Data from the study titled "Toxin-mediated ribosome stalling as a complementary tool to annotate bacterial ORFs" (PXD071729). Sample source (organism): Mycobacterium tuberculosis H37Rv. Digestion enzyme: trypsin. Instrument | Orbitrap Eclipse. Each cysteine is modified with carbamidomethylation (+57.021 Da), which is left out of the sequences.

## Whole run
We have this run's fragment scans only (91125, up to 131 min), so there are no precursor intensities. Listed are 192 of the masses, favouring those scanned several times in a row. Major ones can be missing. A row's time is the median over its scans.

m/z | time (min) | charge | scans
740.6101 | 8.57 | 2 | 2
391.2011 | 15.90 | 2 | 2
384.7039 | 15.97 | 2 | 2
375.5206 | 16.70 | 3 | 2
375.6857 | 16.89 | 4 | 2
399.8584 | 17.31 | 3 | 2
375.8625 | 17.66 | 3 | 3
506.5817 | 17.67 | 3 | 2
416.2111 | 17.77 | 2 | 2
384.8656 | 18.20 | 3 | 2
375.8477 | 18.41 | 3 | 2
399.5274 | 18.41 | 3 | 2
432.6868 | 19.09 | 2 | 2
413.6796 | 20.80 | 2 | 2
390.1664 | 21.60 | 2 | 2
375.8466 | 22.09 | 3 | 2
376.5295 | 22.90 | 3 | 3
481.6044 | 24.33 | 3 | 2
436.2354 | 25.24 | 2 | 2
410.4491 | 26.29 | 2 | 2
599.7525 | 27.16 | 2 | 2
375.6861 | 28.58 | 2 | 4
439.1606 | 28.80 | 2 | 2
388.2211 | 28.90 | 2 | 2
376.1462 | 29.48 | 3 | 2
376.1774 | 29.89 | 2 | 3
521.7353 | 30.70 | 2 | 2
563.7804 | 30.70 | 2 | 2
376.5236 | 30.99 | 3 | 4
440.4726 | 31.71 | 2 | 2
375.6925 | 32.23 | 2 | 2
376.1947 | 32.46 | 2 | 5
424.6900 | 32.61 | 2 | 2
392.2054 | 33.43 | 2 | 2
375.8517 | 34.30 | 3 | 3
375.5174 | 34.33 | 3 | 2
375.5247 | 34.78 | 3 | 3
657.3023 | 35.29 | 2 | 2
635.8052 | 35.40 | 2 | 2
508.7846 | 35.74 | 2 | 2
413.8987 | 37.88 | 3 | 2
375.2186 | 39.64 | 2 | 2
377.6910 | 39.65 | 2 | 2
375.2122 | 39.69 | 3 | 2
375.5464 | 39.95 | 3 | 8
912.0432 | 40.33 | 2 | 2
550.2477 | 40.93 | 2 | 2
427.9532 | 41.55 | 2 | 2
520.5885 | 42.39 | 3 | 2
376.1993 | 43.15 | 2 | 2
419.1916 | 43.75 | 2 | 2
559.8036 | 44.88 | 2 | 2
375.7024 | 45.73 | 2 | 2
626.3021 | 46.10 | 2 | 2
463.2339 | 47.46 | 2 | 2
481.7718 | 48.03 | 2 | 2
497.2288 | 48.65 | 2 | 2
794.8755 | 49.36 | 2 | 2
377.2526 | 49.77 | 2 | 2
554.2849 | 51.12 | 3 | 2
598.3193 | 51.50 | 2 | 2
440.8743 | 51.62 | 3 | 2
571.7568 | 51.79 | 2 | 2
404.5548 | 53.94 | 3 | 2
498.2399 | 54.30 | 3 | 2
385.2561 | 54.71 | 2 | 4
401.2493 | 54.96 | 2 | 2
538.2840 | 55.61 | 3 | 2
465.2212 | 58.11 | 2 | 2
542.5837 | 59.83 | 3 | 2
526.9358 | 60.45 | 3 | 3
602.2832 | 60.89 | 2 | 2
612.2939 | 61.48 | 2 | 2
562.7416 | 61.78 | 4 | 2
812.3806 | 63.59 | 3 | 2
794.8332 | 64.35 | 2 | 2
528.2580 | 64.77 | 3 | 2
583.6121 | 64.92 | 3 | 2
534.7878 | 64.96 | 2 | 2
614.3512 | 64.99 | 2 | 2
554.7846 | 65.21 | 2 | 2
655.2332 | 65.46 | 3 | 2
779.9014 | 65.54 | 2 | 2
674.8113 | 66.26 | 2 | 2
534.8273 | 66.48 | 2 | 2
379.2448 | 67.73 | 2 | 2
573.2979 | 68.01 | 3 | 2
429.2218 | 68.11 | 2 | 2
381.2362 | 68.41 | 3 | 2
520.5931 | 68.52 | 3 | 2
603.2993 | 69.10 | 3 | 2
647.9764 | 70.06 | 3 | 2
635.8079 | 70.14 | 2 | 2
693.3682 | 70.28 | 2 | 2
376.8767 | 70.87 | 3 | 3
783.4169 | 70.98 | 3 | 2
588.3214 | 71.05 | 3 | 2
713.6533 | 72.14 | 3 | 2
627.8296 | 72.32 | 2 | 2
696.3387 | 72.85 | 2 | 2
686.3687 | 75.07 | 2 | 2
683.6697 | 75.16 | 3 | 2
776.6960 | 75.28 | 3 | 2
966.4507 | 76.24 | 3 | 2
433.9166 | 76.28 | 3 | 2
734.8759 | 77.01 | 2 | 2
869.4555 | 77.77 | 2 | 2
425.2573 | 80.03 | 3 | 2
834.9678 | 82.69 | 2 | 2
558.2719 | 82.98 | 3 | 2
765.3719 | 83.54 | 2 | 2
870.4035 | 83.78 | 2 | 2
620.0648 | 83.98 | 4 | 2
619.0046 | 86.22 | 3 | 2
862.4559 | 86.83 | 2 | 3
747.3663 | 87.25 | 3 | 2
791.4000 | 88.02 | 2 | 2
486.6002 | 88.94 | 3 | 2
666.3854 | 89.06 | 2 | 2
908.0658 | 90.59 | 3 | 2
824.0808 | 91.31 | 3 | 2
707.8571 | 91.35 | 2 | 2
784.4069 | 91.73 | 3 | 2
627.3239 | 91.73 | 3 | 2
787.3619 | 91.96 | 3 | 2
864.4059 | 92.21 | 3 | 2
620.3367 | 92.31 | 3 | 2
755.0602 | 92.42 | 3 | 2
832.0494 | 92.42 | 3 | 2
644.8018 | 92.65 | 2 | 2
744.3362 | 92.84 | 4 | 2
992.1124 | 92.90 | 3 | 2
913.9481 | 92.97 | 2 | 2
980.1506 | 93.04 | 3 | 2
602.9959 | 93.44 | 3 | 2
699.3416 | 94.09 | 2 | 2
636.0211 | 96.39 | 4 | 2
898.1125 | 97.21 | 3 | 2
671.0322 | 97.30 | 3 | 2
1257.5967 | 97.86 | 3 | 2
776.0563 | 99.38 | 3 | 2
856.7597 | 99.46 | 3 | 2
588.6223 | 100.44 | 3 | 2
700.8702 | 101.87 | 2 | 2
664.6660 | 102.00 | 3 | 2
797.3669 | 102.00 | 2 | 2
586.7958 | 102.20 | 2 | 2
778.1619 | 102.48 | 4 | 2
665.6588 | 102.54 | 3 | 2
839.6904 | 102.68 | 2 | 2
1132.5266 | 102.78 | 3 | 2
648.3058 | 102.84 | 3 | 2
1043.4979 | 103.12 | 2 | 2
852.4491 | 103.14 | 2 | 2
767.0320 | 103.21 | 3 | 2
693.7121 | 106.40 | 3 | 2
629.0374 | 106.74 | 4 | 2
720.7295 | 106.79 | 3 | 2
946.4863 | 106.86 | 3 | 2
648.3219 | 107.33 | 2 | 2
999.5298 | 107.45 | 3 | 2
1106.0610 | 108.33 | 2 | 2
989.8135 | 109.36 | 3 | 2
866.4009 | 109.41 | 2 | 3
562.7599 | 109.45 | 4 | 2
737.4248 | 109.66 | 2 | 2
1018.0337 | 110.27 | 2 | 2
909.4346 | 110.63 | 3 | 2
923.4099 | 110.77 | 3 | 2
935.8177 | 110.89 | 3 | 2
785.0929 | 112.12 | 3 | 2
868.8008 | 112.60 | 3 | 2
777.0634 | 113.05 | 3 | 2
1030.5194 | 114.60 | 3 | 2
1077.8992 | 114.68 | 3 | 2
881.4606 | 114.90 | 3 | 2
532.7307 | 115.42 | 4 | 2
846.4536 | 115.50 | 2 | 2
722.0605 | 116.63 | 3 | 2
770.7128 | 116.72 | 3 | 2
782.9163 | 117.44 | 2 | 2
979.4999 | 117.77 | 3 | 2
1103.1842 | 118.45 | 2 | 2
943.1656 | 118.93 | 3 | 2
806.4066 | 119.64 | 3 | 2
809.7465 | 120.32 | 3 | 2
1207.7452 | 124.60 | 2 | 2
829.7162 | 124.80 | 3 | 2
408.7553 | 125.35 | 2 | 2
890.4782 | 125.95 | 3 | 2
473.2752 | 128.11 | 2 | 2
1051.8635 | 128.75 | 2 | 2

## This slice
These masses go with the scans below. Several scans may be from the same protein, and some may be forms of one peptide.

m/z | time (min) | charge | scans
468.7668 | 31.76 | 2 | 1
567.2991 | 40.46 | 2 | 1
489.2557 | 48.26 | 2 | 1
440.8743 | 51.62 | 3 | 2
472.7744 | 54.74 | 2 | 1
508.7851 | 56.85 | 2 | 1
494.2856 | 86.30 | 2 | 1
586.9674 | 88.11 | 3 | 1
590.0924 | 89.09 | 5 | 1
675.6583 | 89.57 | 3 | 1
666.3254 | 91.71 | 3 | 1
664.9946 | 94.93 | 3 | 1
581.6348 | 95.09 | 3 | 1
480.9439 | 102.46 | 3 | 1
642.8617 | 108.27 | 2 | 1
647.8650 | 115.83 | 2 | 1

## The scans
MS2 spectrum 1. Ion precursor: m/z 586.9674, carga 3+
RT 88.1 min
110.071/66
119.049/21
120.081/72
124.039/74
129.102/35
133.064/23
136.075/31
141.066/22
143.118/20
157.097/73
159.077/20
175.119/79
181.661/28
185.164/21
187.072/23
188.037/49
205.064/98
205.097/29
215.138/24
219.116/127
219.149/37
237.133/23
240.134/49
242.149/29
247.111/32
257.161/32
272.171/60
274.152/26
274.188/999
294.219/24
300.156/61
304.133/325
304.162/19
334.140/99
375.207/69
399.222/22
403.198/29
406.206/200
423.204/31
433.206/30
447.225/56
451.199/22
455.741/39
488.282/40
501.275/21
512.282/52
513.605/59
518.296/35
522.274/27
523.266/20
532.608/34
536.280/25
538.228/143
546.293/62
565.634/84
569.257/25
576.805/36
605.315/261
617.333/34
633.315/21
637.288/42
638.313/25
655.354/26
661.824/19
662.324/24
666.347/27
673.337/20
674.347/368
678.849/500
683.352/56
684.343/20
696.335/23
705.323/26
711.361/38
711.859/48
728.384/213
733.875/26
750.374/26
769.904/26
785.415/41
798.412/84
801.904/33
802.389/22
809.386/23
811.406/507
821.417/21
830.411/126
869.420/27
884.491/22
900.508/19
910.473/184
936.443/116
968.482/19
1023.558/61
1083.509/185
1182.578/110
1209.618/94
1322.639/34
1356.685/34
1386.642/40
Assignment: VGM(ox)VFGELVHGEVDVR (very strong, 99%)
Annotation: [(110.071, "immonium H"), (120.081, "immonium F"), (129.102, "a2"), (157.097, "b2"), (159.077, "GE-28 internal"), (175.119, "y1"), (187.072, "GE internal"), (205.064, "GM(ox) internal"), (205.097, "FG internal"), (219.116, "M(ox)V-28 internal"), (237.133, "VH internal"), (240.134, "b3-64"), (247.111, "M(ox)V internal"), (257.161, "y2-17"), (274.188, "y2"), (300.156, "GEL internal"), (304.133, "b3"), (334.140, "FGE internal"), (375.207, "a4"), (399.222, "GELV internal"), (403.198, "b4"), (406.206, "y7^2"), (433.206, "VFGE internal"), (447.225, "y8-17^2"), (451.199, "GM(ox)VF internal"), (455.741, "y8^2"), (488.282, "y4"), (512.282, "y9^2"), (565.634, "precursor-64^3"), (576.805, "y10^2"), (605.315, "y11^2"), (674.347, "y6"), (678.849, "y12^2"), (728.384, "y13^2"), (769.904, "y14-64^2"), (785.415, "b8-64"), (798.412, "y15-64^2"), (801.904, "y14^2"), (811.406, "y7"), (830.411, "y15^2"), (884.491, "b9-64"), (910.473, "y8"), (1023.558, "y9"), (1209.618, "y11"), (1356.685, "y12")]

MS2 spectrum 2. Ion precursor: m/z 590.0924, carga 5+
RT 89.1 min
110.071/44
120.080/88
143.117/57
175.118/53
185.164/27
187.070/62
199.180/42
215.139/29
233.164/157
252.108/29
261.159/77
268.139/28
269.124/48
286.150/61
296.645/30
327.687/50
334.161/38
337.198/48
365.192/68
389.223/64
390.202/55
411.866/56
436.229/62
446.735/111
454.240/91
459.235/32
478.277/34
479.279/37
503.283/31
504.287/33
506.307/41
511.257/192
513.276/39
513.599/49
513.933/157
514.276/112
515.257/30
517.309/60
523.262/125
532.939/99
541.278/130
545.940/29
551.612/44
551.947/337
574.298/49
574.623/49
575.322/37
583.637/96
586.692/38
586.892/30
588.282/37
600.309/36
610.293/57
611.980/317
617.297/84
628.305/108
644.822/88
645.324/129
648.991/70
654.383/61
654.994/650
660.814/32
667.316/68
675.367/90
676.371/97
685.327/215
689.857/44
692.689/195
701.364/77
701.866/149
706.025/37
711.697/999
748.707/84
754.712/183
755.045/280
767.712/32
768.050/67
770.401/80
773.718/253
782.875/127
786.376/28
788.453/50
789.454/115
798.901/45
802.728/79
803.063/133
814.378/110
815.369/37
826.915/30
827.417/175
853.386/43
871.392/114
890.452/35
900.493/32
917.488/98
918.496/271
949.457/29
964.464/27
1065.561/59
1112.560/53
Assignment: ERPASSGEGLELRPFSPDEDRDIFAR (very strong, 99%)
Annotation: [(120.080, "immonium F"), (175.118, "y1"), (187.070, "GE internal"), (268.139, "b2-18"), (269.124, "b2-17"), (286.150, "b2"), (334.161, "b7-18^2"), (365.192, "b3-18"), (389.223, "y6^2"), (411.866, "y10^3"), (436.229, "b4-18"), (446.735, "y7^2"), (454.240, "b4"), (506.307, "y4"), (511.257, "y8^2"), (513.276, "a5"), (523.262, "b5-18"), (541.278, "b5"), (586.692, "precursor-17^5"), (586.892, "precursor-17^5+i"), (600.309, "a6"), (610.293, "b6-18"), (611.980, "y15^3"), (617.297, "y10^2"), (628.305, "b6"), (654.994, "y16^3"), (660.814, "y11^2"), (667.316, "b7-18"), (685.327, "b7"), (692.689, "y17^3"), (711.697, "y18^3"), (754.712, "y19^3"), (755.045, "y19^3+i"), (773.718, "y20^3"), (782.875, "y13^2"), (786.376, "a8"), (802.728, "y21^3"), (803.063, "y21^3+i"), (814.378, "b8"), (853.386, "b9-18"), (871.392, "b9")]
Likely also present: LFEITAGLADK (2+, m/z 589.33): b2 261.159, b3 390.202, b4 503.283, y7 675.367, y8 788.453, y9 917.488

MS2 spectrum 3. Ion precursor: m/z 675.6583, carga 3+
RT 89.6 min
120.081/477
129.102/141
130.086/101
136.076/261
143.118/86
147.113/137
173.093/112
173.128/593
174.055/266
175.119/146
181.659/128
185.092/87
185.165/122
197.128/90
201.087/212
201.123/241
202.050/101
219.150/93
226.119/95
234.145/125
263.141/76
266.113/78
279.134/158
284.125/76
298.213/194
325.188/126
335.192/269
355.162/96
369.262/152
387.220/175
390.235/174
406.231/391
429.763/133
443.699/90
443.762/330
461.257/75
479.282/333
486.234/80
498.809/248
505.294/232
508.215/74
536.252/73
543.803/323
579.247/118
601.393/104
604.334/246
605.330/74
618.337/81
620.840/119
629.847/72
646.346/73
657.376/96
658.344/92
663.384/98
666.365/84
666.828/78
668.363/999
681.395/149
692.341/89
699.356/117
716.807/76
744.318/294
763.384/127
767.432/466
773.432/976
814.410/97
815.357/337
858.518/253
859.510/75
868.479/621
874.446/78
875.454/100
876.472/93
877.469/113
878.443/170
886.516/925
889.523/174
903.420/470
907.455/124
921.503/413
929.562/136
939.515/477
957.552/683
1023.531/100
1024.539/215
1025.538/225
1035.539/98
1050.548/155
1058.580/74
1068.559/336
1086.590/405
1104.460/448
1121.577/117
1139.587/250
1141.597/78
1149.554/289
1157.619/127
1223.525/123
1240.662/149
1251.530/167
Assignment: RVDDEEAAW(diox)FVAVDSGVK (strong, 90%)
Annotation: [(120.081, "b2-17^2"), (129.102, "y1-18"), (130.086, "y1-17"), (147.113, "y1"), (390.235, "y4"), (443.699, "b8^2"), (461.257, "y9^2"), (486.234, "b4"), (604.334, "y6"), (658.344, "y7-17"), (744.318, "b6"), (815.357, "b7"), (921.503, "y9"), (1104.460, "b9"), (1121.577, "y10-18"), (1139.587, "y10"), (1251.530, "b10")]

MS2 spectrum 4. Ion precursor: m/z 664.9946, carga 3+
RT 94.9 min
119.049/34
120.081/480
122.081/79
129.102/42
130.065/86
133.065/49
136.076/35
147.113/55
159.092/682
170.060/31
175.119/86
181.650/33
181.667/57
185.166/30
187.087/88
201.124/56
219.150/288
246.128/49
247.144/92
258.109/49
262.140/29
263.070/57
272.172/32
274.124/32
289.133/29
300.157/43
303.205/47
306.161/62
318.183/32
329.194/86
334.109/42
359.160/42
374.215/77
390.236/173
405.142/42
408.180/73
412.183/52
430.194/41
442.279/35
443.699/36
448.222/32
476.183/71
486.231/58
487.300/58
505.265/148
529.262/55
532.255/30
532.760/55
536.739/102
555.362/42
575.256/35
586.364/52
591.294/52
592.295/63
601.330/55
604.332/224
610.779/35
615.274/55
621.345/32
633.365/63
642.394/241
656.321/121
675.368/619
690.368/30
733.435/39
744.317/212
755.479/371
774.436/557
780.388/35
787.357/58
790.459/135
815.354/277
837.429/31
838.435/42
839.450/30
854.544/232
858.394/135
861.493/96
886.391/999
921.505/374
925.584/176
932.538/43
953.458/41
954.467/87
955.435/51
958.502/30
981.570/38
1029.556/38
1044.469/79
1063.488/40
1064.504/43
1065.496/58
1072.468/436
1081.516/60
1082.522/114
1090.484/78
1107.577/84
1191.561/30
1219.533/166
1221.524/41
Relative to scan 3, this peptide measures about 31.99 Da lighter. The peaks in common include scan 3's b4, b6, b7, b8^2, y1, y4, y6 and y9. Moved by the same mass: scan 3's b9 to 1072.468, b10 to 1219.533, y10 to 1107.577.
Assignment: RVDDEEAAWFVAVDSGVK (very strong, 99%)
Annotation: [(120.081, "b2-17^2"), (129.102, "y1-18"), (147.113, "y1"), (159.092, "immonium W"), (219.150, "FV-28 internal"), (247.144, "FV internal"), (303.205, "y3"), (318.183, "FVA internal"), (390.236, "y4"), (408.180, "b7^2"), (443.699, "b8^2"), (486.231, "b4"), (505.265, "y5"), (536.739, "b9^2"), (604.332, "y6"), (615.274, "b5"), (675.368, "y7"), (744.317, "b6"), (774.436, "y8"), (787.357, "a7"), (815.354, "b7"), (858.394, "a8"), (886.391, "b8"), (921.505, "y9"), (1044.469, "a9"), (1072.468, "b9"), (1107.577, "y10"), (1219.533, "b10")]
Likely also present: AADM(ox)AVLSLLGPR (2+, m/z 665.36): y1 175.119, b3 258.109, y2 272.172, y3 329.194, b4 405.142, y4 442.279, b5 476.183, y5 555.362, y6 642.394, y7 755.479, y8 854.544, y9 925.584

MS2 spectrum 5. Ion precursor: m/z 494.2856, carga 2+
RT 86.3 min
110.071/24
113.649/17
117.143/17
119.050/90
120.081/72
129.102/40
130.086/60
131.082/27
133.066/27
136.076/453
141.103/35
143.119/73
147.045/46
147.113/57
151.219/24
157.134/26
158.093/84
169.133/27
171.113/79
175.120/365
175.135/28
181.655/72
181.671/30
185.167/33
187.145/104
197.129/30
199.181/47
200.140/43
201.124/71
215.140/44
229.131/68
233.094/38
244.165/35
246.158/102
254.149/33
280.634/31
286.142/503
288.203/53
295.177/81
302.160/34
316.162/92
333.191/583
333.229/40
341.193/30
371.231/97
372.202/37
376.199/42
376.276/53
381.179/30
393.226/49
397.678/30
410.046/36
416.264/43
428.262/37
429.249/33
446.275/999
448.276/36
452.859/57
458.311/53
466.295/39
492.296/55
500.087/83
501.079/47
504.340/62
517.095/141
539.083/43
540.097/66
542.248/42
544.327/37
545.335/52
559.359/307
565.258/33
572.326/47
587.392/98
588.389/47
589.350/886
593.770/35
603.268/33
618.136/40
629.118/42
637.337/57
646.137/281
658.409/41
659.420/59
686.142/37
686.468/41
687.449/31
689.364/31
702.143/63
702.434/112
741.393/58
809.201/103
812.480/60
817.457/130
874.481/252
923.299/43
Assignment: LGDLPVFAR (very strong, 99%)
Annotation: [(120.081, "immonium F"), (143.119, "a2"), (158.093, "y1-17"), (171.113, "b2"), (175.120, "y1"), (229.131, "y2-17"), (246.158, "y2"), (286.142, "b3"), (295.177, "y5^2"), (376.199, "y3-17"), (393.226, "y3"), (492.296, "y4"), (572.326, "y5-17"), (589.350, "y5"), (702.434, "y6"), (817.457, "y7"), (874.481, "y8")]

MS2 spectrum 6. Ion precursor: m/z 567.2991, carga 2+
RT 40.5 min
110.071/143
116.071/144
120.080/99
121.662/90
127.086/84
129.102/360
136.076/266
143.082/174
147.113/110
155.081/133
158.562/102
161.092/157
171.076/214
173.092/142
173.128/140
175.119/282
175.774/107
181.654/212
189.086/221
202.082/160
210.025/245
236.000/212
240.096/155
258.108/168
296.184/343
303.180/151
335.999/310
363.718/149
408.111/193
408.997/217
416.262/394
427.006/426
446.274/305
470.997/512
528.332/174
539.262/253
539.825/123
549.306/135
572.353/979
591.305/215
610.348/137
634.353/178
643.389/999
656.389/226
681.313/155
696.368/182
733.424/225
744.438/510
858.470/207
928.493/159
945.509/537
Assignment: STSNTAGVLAGR (very strong, 99%)
Annotation: [(155.081, "TA-18 internal"), (161.092, "a2"), (171.076, "b2-18"), (173.092, "TA internal"), (175.119, "y1"), (189.086, "b2"), (202.082, "SN internal"), (258.108, "b3-18"), (303.180, "y3"), (363.718, "y8-18^2"), (416.262, "y4"), (572.353, "y6"), (643.389, "y7"), (744.438, "y8"), (858.470, "y9"), (928.493, "y10-17"), (945.509, "y10")]

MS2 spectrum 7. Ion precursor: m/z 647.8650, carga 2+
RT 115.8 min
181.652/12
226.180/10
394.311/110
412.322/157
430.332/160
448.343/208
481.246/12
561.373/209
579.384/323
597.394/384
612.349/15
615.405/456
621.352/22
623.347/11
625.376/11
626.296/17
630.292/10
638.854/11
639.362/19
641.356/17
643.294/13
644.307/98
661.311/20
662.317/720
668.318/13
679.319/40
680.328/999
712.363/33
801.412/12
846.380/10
Assignment: no peptide assigned

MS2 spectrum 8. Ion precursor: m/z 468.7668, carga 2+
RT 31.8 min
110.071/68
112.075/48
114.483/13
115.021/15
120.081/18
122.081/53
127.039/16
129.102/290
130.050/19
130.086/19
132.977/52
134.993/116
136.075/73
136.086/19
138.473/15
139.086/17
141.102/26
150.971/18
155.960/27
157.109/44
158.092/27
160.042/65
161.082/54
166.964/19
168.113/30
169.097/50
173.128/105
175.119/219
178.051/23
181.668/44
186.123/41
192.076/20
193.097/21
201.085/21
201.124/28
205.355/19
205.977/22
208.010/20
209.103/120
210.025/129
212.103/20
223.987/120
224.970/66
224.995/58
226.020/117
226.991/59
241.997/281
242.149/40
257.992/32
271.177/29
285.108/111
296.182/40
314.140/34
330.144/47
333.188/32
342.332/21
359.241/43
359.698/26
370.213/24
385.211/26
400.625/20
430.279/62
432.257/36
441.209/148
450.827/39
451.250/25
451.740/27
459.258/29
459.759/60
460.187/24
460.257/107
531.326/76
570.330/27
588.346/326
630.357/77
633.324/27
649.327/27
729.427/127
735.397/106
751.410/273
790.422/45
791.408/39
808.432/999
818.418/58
Assignment: KGYGTAALR (very strong, 99%)
Annotation: [(136.075, "immonium Y"), (157.109, "y1-18"), (158.092, "y1-17"), (168.113, "b2-18"), (169.097, "b2-17"), (175.119, "y1"), (186.123, "b2"), (271.177, "y2-17"), (359.241, "y3"), (430.279, "y4"), (459.759, "precursor-18^2"), (460.257, "precursor-17^2"), (531.326, "y5"), (570.330, "y6-18"), (588.346, "y6"), (649.327, "b7"), (751.410, "y7"), (790.422, "y8-18"), (791.408, "y8-17"), (808.432, "y8")]

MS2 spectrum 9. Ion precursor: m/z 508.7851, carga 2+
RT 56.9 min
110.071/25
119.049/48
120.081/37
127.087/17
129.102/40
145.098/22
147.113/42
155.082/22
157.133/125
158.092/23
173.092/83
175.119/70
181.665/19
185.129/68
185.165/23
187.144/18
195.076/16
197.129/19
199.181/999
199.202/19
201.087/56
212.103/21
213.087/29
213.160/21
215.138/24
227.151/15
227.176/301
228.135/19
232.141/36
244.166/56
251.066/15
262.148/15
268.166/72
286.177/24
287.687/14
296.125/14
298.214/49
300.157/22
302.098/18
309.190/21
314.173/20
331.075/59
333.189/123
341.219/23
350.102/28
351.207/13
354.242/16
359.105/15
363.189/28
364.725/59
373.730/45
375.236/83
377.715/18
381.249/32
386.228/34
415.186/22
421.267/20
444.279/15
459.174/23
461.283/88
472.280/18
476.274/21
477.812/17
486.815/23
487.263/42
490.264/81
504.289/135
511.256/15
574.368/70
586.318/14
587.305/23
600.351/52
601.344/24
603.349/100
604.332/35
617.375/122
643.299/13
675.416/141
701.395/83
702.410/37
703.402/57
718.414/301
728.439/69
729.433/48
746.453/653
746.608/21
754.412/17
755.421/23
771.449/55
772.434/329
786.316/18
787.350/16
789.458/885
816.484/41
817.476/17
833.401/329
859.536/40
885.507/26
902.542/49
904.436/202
Assignment: AELVQITDK (strong, 90%)
Annotation: [(129.102, "y1-18"), (147.113, "y1"), (173.092, "a2"), (201.087, "b2"), (286.177, "a3"), (314.173, "b3"), (363.189, "y3"), (476.274, "y4"), (586.318, "y5-18"), (587.305, "y5-17"), (604.332, "y5"), (703.402, "y6"), (816.484, "y7")]
Likely also present: LADDIDISR (2+, m/z 509.26): y1 175.119, b2 185.129, b3 300.157, y3 375.236, b4 415.186, y4 490.264, y5 603.349, b6 643.299, y7 833.401, y8 904.436

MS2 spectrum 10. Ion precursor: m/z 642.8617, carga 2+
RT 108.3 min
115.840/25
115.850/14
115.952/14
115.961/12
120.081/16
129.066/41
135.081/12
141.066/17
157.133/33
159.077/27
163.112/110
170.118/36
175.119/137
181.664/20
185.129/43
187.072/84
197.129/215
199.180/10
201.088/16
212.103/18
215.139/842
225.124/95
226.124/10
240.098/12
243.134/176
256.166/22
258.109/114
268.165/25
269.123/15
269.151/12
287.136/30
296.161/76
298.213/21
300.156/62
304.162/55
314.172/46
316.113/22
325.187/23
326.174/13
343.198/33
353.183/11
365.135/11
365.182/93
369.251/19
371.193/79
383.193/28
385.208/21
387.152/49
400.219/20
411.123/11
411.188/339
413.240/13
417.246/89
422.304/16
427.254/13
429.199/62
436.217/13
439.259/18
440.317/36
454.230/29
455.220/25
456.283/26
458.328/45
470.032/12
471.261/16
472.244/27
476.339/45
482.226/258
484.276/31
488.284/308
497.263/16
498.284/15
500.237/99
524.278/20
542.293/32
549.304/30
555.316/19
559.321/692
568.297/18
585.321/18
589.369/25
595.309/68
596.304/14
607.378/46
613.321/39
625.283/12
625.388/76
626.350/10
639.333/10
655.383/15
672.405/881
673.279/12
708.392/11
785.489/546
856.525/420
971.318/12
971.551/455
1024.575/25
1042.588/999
Assignment: EIADALLAALER (very strong, 99%)
Annotation: [(157.133, "IA-28 internal"), (159.077, "AD-28 internal"), (175.119, "y1"), (185.129, "IA internal"), (187.072, "AD internal"), (215.139, "a2"), (225.124, "b2-18"), (243.134, "b2"), (256.166, "LAA internal"), (258.109, "ADA internal"), (287.136, "y2-17"), (296.161, "b3-18"), (298.213, "ALL internal"), (300.156, "IAD internal"), (304.162, "y2"), (314.172, "b3"), (369.251, "ALLA internal"), (371.193, "IADA internal"), (385.208, "AALE internal"), (400.219, "y3-17"), (411.188, "b4-18"), (413.240, "DALL internal"), (417.246, "y3"), (429.199, "b4"), (471.261, "y4-17"), (472.244, "a5"), (482.226, "b5-18"), (488.284, "y4"), (500.237, "b5"), (542.293, "y5-17"), (559.321, "y5"), (585.321, "a6"), (595.309, "b6-18"), (613.321, "b6"), (655.383, "y6-17"), (672.405, "y6"), (708.392, "b7-18"), (785.489, "y7"), (856.525, "y8"), (971.551, "y9"), (1024.575, "y10-18"), (1042.588, "y10")]

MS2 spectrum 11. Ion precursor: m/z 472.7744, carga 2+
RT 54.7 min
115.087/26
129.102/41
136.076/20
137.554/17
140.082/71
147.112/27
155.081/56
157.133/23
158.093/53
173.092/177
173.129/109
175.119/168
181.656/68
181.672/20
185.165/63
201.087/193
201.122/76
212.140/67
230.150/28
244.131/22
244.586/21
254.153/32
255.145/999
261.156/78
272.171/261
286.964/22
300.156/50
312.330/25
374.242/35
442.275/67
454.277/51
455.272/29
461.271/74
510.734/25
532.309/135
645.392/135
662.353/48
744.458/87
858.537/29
Assignment: AEVLASLNK (very strong, 99%)
Annotation: [(129.102, "y1-18"), (147.112, "y1"), (173.092, "a2"), (201.087, "b2"), (244.131, "y2-17"), (261.156, "y2"), (300.156, "b3"), (374.242, "y3"), (461.271, "y4"), (532.309, "y5"), (645.392, "y6"), (744.458, "y7")]

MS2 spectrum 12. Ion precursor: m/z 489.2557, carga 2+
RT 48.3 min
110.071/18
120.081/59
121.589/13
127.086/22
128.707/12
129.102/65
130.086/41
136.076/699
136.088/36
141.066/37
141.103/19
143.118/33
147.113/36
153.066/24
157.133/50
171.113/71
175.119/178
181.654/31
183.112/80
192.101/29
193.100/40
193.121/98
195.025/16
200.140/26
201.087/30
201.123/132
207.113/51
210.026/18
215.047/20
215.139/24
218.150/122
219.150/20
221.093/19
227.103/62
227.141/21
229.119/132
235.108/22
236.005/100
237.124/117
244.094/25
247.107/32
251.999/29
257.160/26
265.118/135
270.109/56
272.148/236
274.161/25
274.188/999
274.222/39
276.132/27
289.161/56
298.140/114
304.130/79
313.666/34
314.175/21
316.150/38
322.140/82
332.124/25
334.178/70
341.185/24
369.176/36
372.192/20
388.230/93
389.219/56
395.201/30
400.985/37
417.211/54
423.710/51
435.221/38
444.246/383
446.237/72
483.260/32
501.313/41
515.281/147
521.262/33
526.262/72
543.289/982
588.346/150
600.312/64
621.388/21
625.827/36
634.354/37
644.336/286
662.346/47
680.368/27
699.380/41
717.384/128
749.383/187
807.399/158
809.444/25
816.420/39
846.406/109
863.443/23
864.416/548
Assignment: LGYTPGDVR (very strong, 99%)
Annotation: [(136.076, "immonium Y"), (143.118, "a2"), (171.113, "b2"), (175.119, "y1"), (221.093, "GY internal"), (237.124, "YT-28 internal"), (247.107, "YT-18 internal"), (257.160, "y2-17"), (265.118, "YT internal"), (270.109, "PGD internal"), (272.148, "y5^2"), (274.188, "y2"), (304.130, "GYT-18 internal"), (313.666, "y6-18^2"), (322.140, "GYT internal"), (334.178, "b3"), (369.176, "PGDV internal"), (372.192, "y3-17"), (389.219, "y3"), (395.201, "y7-18^2"), (417.211, "b4-18"), (423.710, "y8-18^2"), (435.221, "b4"), (446.237, "y4"), (526.262, "y5-17"), (543.289, "y5"), (644.336, "y6"), (807.399, "y7"), (846.406, "y8-18"), (864.416, "y8")]
Likely also present: LDSFAPEAK (2+, m/z 489.25): y1 147.113, y2 218.150, b2 229.119, b3 316.150, y4 444.246, y5 515.281, y6 662.346, y7 749.383

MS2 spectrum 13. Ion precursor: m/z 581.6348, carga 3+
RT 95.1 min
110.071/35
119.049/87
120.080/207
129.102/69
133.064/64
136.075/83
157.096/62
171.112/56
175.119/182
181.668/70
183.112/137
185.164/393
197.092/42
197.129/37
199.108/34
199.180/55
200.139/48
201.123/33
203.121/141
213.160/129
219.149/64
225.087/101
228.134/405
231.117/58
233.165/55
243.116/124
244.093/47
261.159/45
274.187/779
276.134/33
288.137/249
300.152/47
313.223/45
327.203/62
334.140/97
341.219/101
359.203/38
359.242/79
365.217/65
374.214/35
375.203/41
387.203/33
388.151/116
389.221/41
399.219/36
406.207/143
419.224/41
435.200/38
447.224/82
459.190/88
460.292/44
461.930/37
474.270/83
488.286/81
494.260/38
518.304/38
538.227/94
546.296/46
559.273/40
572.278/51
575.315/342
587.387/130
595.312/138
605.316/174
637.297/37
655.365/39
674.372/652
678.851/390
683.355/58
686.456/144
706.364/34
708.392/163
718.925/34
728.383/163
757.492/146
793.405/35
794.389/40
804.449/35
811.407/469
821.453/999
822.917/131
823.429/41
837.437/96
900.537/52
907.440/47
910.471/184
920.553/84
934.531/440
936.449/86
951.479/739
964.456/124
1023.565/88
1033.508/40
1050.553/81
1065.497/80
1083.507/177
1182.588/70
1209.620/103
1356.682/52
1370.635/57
Compared with scan 1, this peptide measures about 16.00 Da lighter. Shared peaks include that scan's y7^2, y8, y9, y11, y11^2, y12, y12^2 and y13^2. Shifted by that mass: that scan's b3 to 288.137, b4 to 387.203.
Assignment: VGMVFGELVHGEVDVR (very strong, 99%)
Annotation: [(110.071, "immonium H"), (120.080, "immonium F"), (129.102, "a2"), (157.096, "b2"), (175.119, "y1"), (274.187, "y2"), (288.137, "b3"), (334.140, "FGE internal"), (387.203, "b4"), (389.221, "y3"), (406.207, "y7^2"), (447.224, "y8-17^2"), (488.286, "y4"), (605.316, "y11^2"), (678.851, "y12^2"), (728.383, "y13^2"), (793.405, "y7-18"), (794.389, "y7-17"), (811.407, "y7"), (910.471, "y8"), (1023.565, "y9"), (1209.620, "y11"), (1356.682, "y12")]
Likely also present: GAVLFVTDLAR (2+, m/z 581.34): b3 228.134, b4 341.219, y3 359.242, y4 474.270, y5 575.315, y7 821.453, y8 934.531

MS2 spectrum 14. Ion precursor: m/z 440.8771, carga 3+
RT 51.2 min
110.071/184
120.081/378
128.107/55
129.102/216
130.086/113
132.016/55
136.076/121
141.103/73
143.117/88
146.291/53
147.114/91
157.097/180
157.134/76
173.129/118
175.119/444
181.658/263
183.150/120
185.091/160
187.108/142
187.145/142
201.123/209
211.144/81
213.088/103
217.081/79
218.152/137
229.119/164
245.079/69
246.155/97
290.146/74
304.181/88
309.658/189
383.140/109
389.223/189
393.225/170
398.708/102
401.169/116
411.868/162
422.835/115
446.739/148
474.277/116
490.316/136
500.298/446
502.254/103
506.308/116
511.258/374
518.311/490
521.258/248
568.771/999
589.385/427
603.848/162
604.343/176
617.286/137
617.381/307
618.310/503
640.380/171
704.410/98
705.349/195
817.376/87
Against scan 2, this peptide measures about 1625.82 Da lighter. Recurring here: scan 2's y1, y4, y6^2, y7^2, y8^2 and y10^3.
Assignment: SPDEDRDIFAR (very strong, 99%)
Annotation: [(120.081, "immonium F"), (157.097, "a2"), (175.119, "y1"), (185.091, "b2"), (246.155, "y2"), (389.223, "y6^2"), (393.225, "y3"), (411.868, "y10^3"), (446.739, "y7^2"), (502.254, "y8-18^2"), (506.308, "y4"), (511.258, "y8^2"), (568.771, "y9^2")]

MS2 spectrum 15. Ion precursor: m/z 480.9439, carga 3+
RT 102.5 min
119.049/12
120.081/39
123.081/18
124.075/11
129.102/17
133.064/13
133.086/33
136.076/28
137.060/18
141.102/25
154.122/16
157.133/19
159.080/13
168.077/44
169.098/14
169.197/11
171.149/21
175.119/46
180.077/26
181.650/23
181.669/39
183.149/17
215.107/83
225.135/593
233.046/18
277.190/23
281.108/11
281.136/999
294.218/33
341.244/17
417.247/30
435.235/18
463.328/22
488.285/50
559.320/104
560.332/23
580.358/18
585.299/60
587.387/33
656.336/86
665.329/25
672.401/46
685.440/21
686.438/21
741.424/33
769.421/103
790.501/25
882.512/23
Relative to scan 10, this peptide measures about 156.10 Da heavier. Recurring here: scan 10's y1, y3, y4, y5 and y6. Moved by the same mass: scan 10's b4 to 585.299 (b5 here), b5 to 656.336 (b6 here), b6 to 769.421 (b7 here).
Assignment: REIADALLAALER (very strong, 99%)
Annotation: [(175.119, "y1"), (417.247, "y3"), (488.285, "y4"), (559.320, "y5"), (560.332, "b11-18^2"), (585.299, "b5"), (656.336, "b6"), (672.401, "y6"), (741.424, "a7"), (769.421, "b7"), (882.512, "b8")]

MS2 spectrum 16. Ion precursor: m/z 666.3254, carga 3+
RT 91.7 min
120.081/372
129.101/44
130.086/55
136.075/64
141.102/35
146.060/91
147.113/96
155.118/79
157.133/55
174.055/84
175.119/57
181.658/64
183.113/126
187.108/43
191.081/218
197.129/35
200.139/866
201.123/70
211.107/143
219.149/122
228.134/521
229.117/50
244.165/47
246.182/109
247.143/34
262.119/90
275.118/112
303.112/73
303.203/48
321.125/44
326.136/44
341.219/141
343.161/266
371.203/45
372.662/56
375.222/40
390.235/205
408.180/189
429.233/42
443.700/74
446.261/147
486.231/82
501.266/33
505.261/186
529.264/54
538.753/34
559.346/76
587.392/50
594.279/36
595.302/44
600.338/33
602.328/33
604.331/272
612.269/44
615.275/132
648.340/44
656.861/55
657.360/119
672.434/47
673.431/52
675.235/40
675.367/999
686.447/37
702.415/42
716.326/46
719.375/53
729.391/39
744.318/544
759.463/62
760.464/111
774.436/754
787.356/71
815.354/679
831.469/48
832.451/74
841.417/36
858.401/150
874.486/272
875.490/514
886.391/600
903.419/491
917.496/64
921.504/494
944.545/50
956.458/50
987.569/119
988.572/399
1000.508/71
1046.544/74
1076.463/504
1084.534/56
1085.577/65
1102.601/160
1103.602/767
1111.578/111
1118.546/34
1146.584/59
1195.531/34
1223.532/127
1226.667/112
Relative to scan 4, this peptide measures about 3.99 Da heavier. The peaks in common include that scan's y1, y3, y4, y5, y6, y7, y8 and y9. Moved by the same mass: that scan's b9 to 1076.463, b10 to 1223.532, y10 to 1111.578.
Assignment: RVDDEEAAW(kyn)FVAVDSGVK (strong, 90%)
Annotation: [(120.081, "b2-17^2"), (129.101, "y1-18"), (130.086, "y1-17"), (147.113, "y1"), (187.108, "y4-17^2"), (219.149, "FV-28 internal"), (246.182, "y2"), (247.143, "FV internal"), (262.119, "AW(kyn) internal"), (303.203, "y3"), (371.203, "b3"), (372.662, "b6^2"), (390.235, "y4"), (408.180, "b7^2"), (443.700, "b8^2"), (486.231, "b4"), (505.261, "y5"), (604.331, "y6"), (612.269, "b10^2"), (615.275, "b5"), (657.360, "y7-18"), (675.367, "y7"), (716.326, "a6"), (744.318, "b6"), (774.436, "y8"), (787.356, "a7"), (815.354, "b7"), (858.401, "a8"), (886.391, "b8"), (921.504, "y9"), (1076.463, "b9"), (1111.578, "y10"), (1195.531, "a10"), (1223.532, "b10")]

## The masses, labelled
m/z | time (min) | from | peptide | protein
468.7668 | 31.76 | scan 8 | KGYGTAALR | GCN5-related N-acetyltransferase (I6XW38)
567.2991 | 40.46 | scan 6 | STSNTAGVLAGR | Conserved protein (O06240)
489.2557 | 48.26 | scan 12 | LGYTPGDVR | Beta lactamase like protein (O86336)
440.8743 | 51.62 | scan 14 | SPDEDRDIFAR | GCN5-related N-acetyltransferase (I6XW38)
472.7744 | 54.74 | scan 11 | AEVLASLNK | Beta lactamase like protein (O86336)
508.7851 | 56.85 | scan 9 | AELVQITDK | Beta lactamase like protein (O86336)
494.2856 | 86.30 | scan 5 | LGDLPVFAR | Possible transcriptional regulatory protein (Probably TetR-family) (P95103)
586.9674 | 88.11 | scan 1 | VGM(ox)VFGELVHGEVDVR | GCN5-related N-acetyltransferase (I6XW38)
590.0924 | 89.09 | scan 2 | ERPASSGEGLELRPFSPDEDRDIFAR | GCN5-related N-acetyltransferase (I6XW38)
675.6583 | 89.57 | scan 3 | RVDDEEAAW(diox)FVAVDSGVK | GCN5-related N-acetyltransferase (I6XW38)
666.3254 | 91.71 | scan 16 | RVDDEEAAW(kyn)FVAVDSGVK | GCN5-related N-acetyltransferase (I6XW38)
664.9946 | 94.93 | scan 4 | RVDDEEAAWFVAVDSGVK | GCN5-related N-acetyltransferase (I6XW38)
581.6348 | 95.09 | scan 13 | VGMVFGELVHGEVDVR | GCN5-related N-acetyltransferase (I6XW38)
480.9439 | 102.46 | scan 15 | REIADALLAALER | GCN5-related N-acetyltransferase (I6XW38)
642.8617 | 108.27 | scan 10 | EIADALLAALER | GCN5-related N-acetyltransferase (I6XW38)
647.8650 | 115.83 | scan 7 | unassigned | -

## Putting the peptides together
- Scans 1, 2, 3, 4, 8, 10, 13, 14, 15 and 16: 7 peptides of GCN5-related N-acetyltransferase (Rv0730, I6XW38). These scans cover residues 25-37, 105-130, 159-192 and 202-210 of its 242 residues.
- Scans 9, 11 and 12: 3 peptides of Beta lactamase like protein (Rv0406c, O86336). These scans cover residues 22-30 and 62-79 of its 272 residues.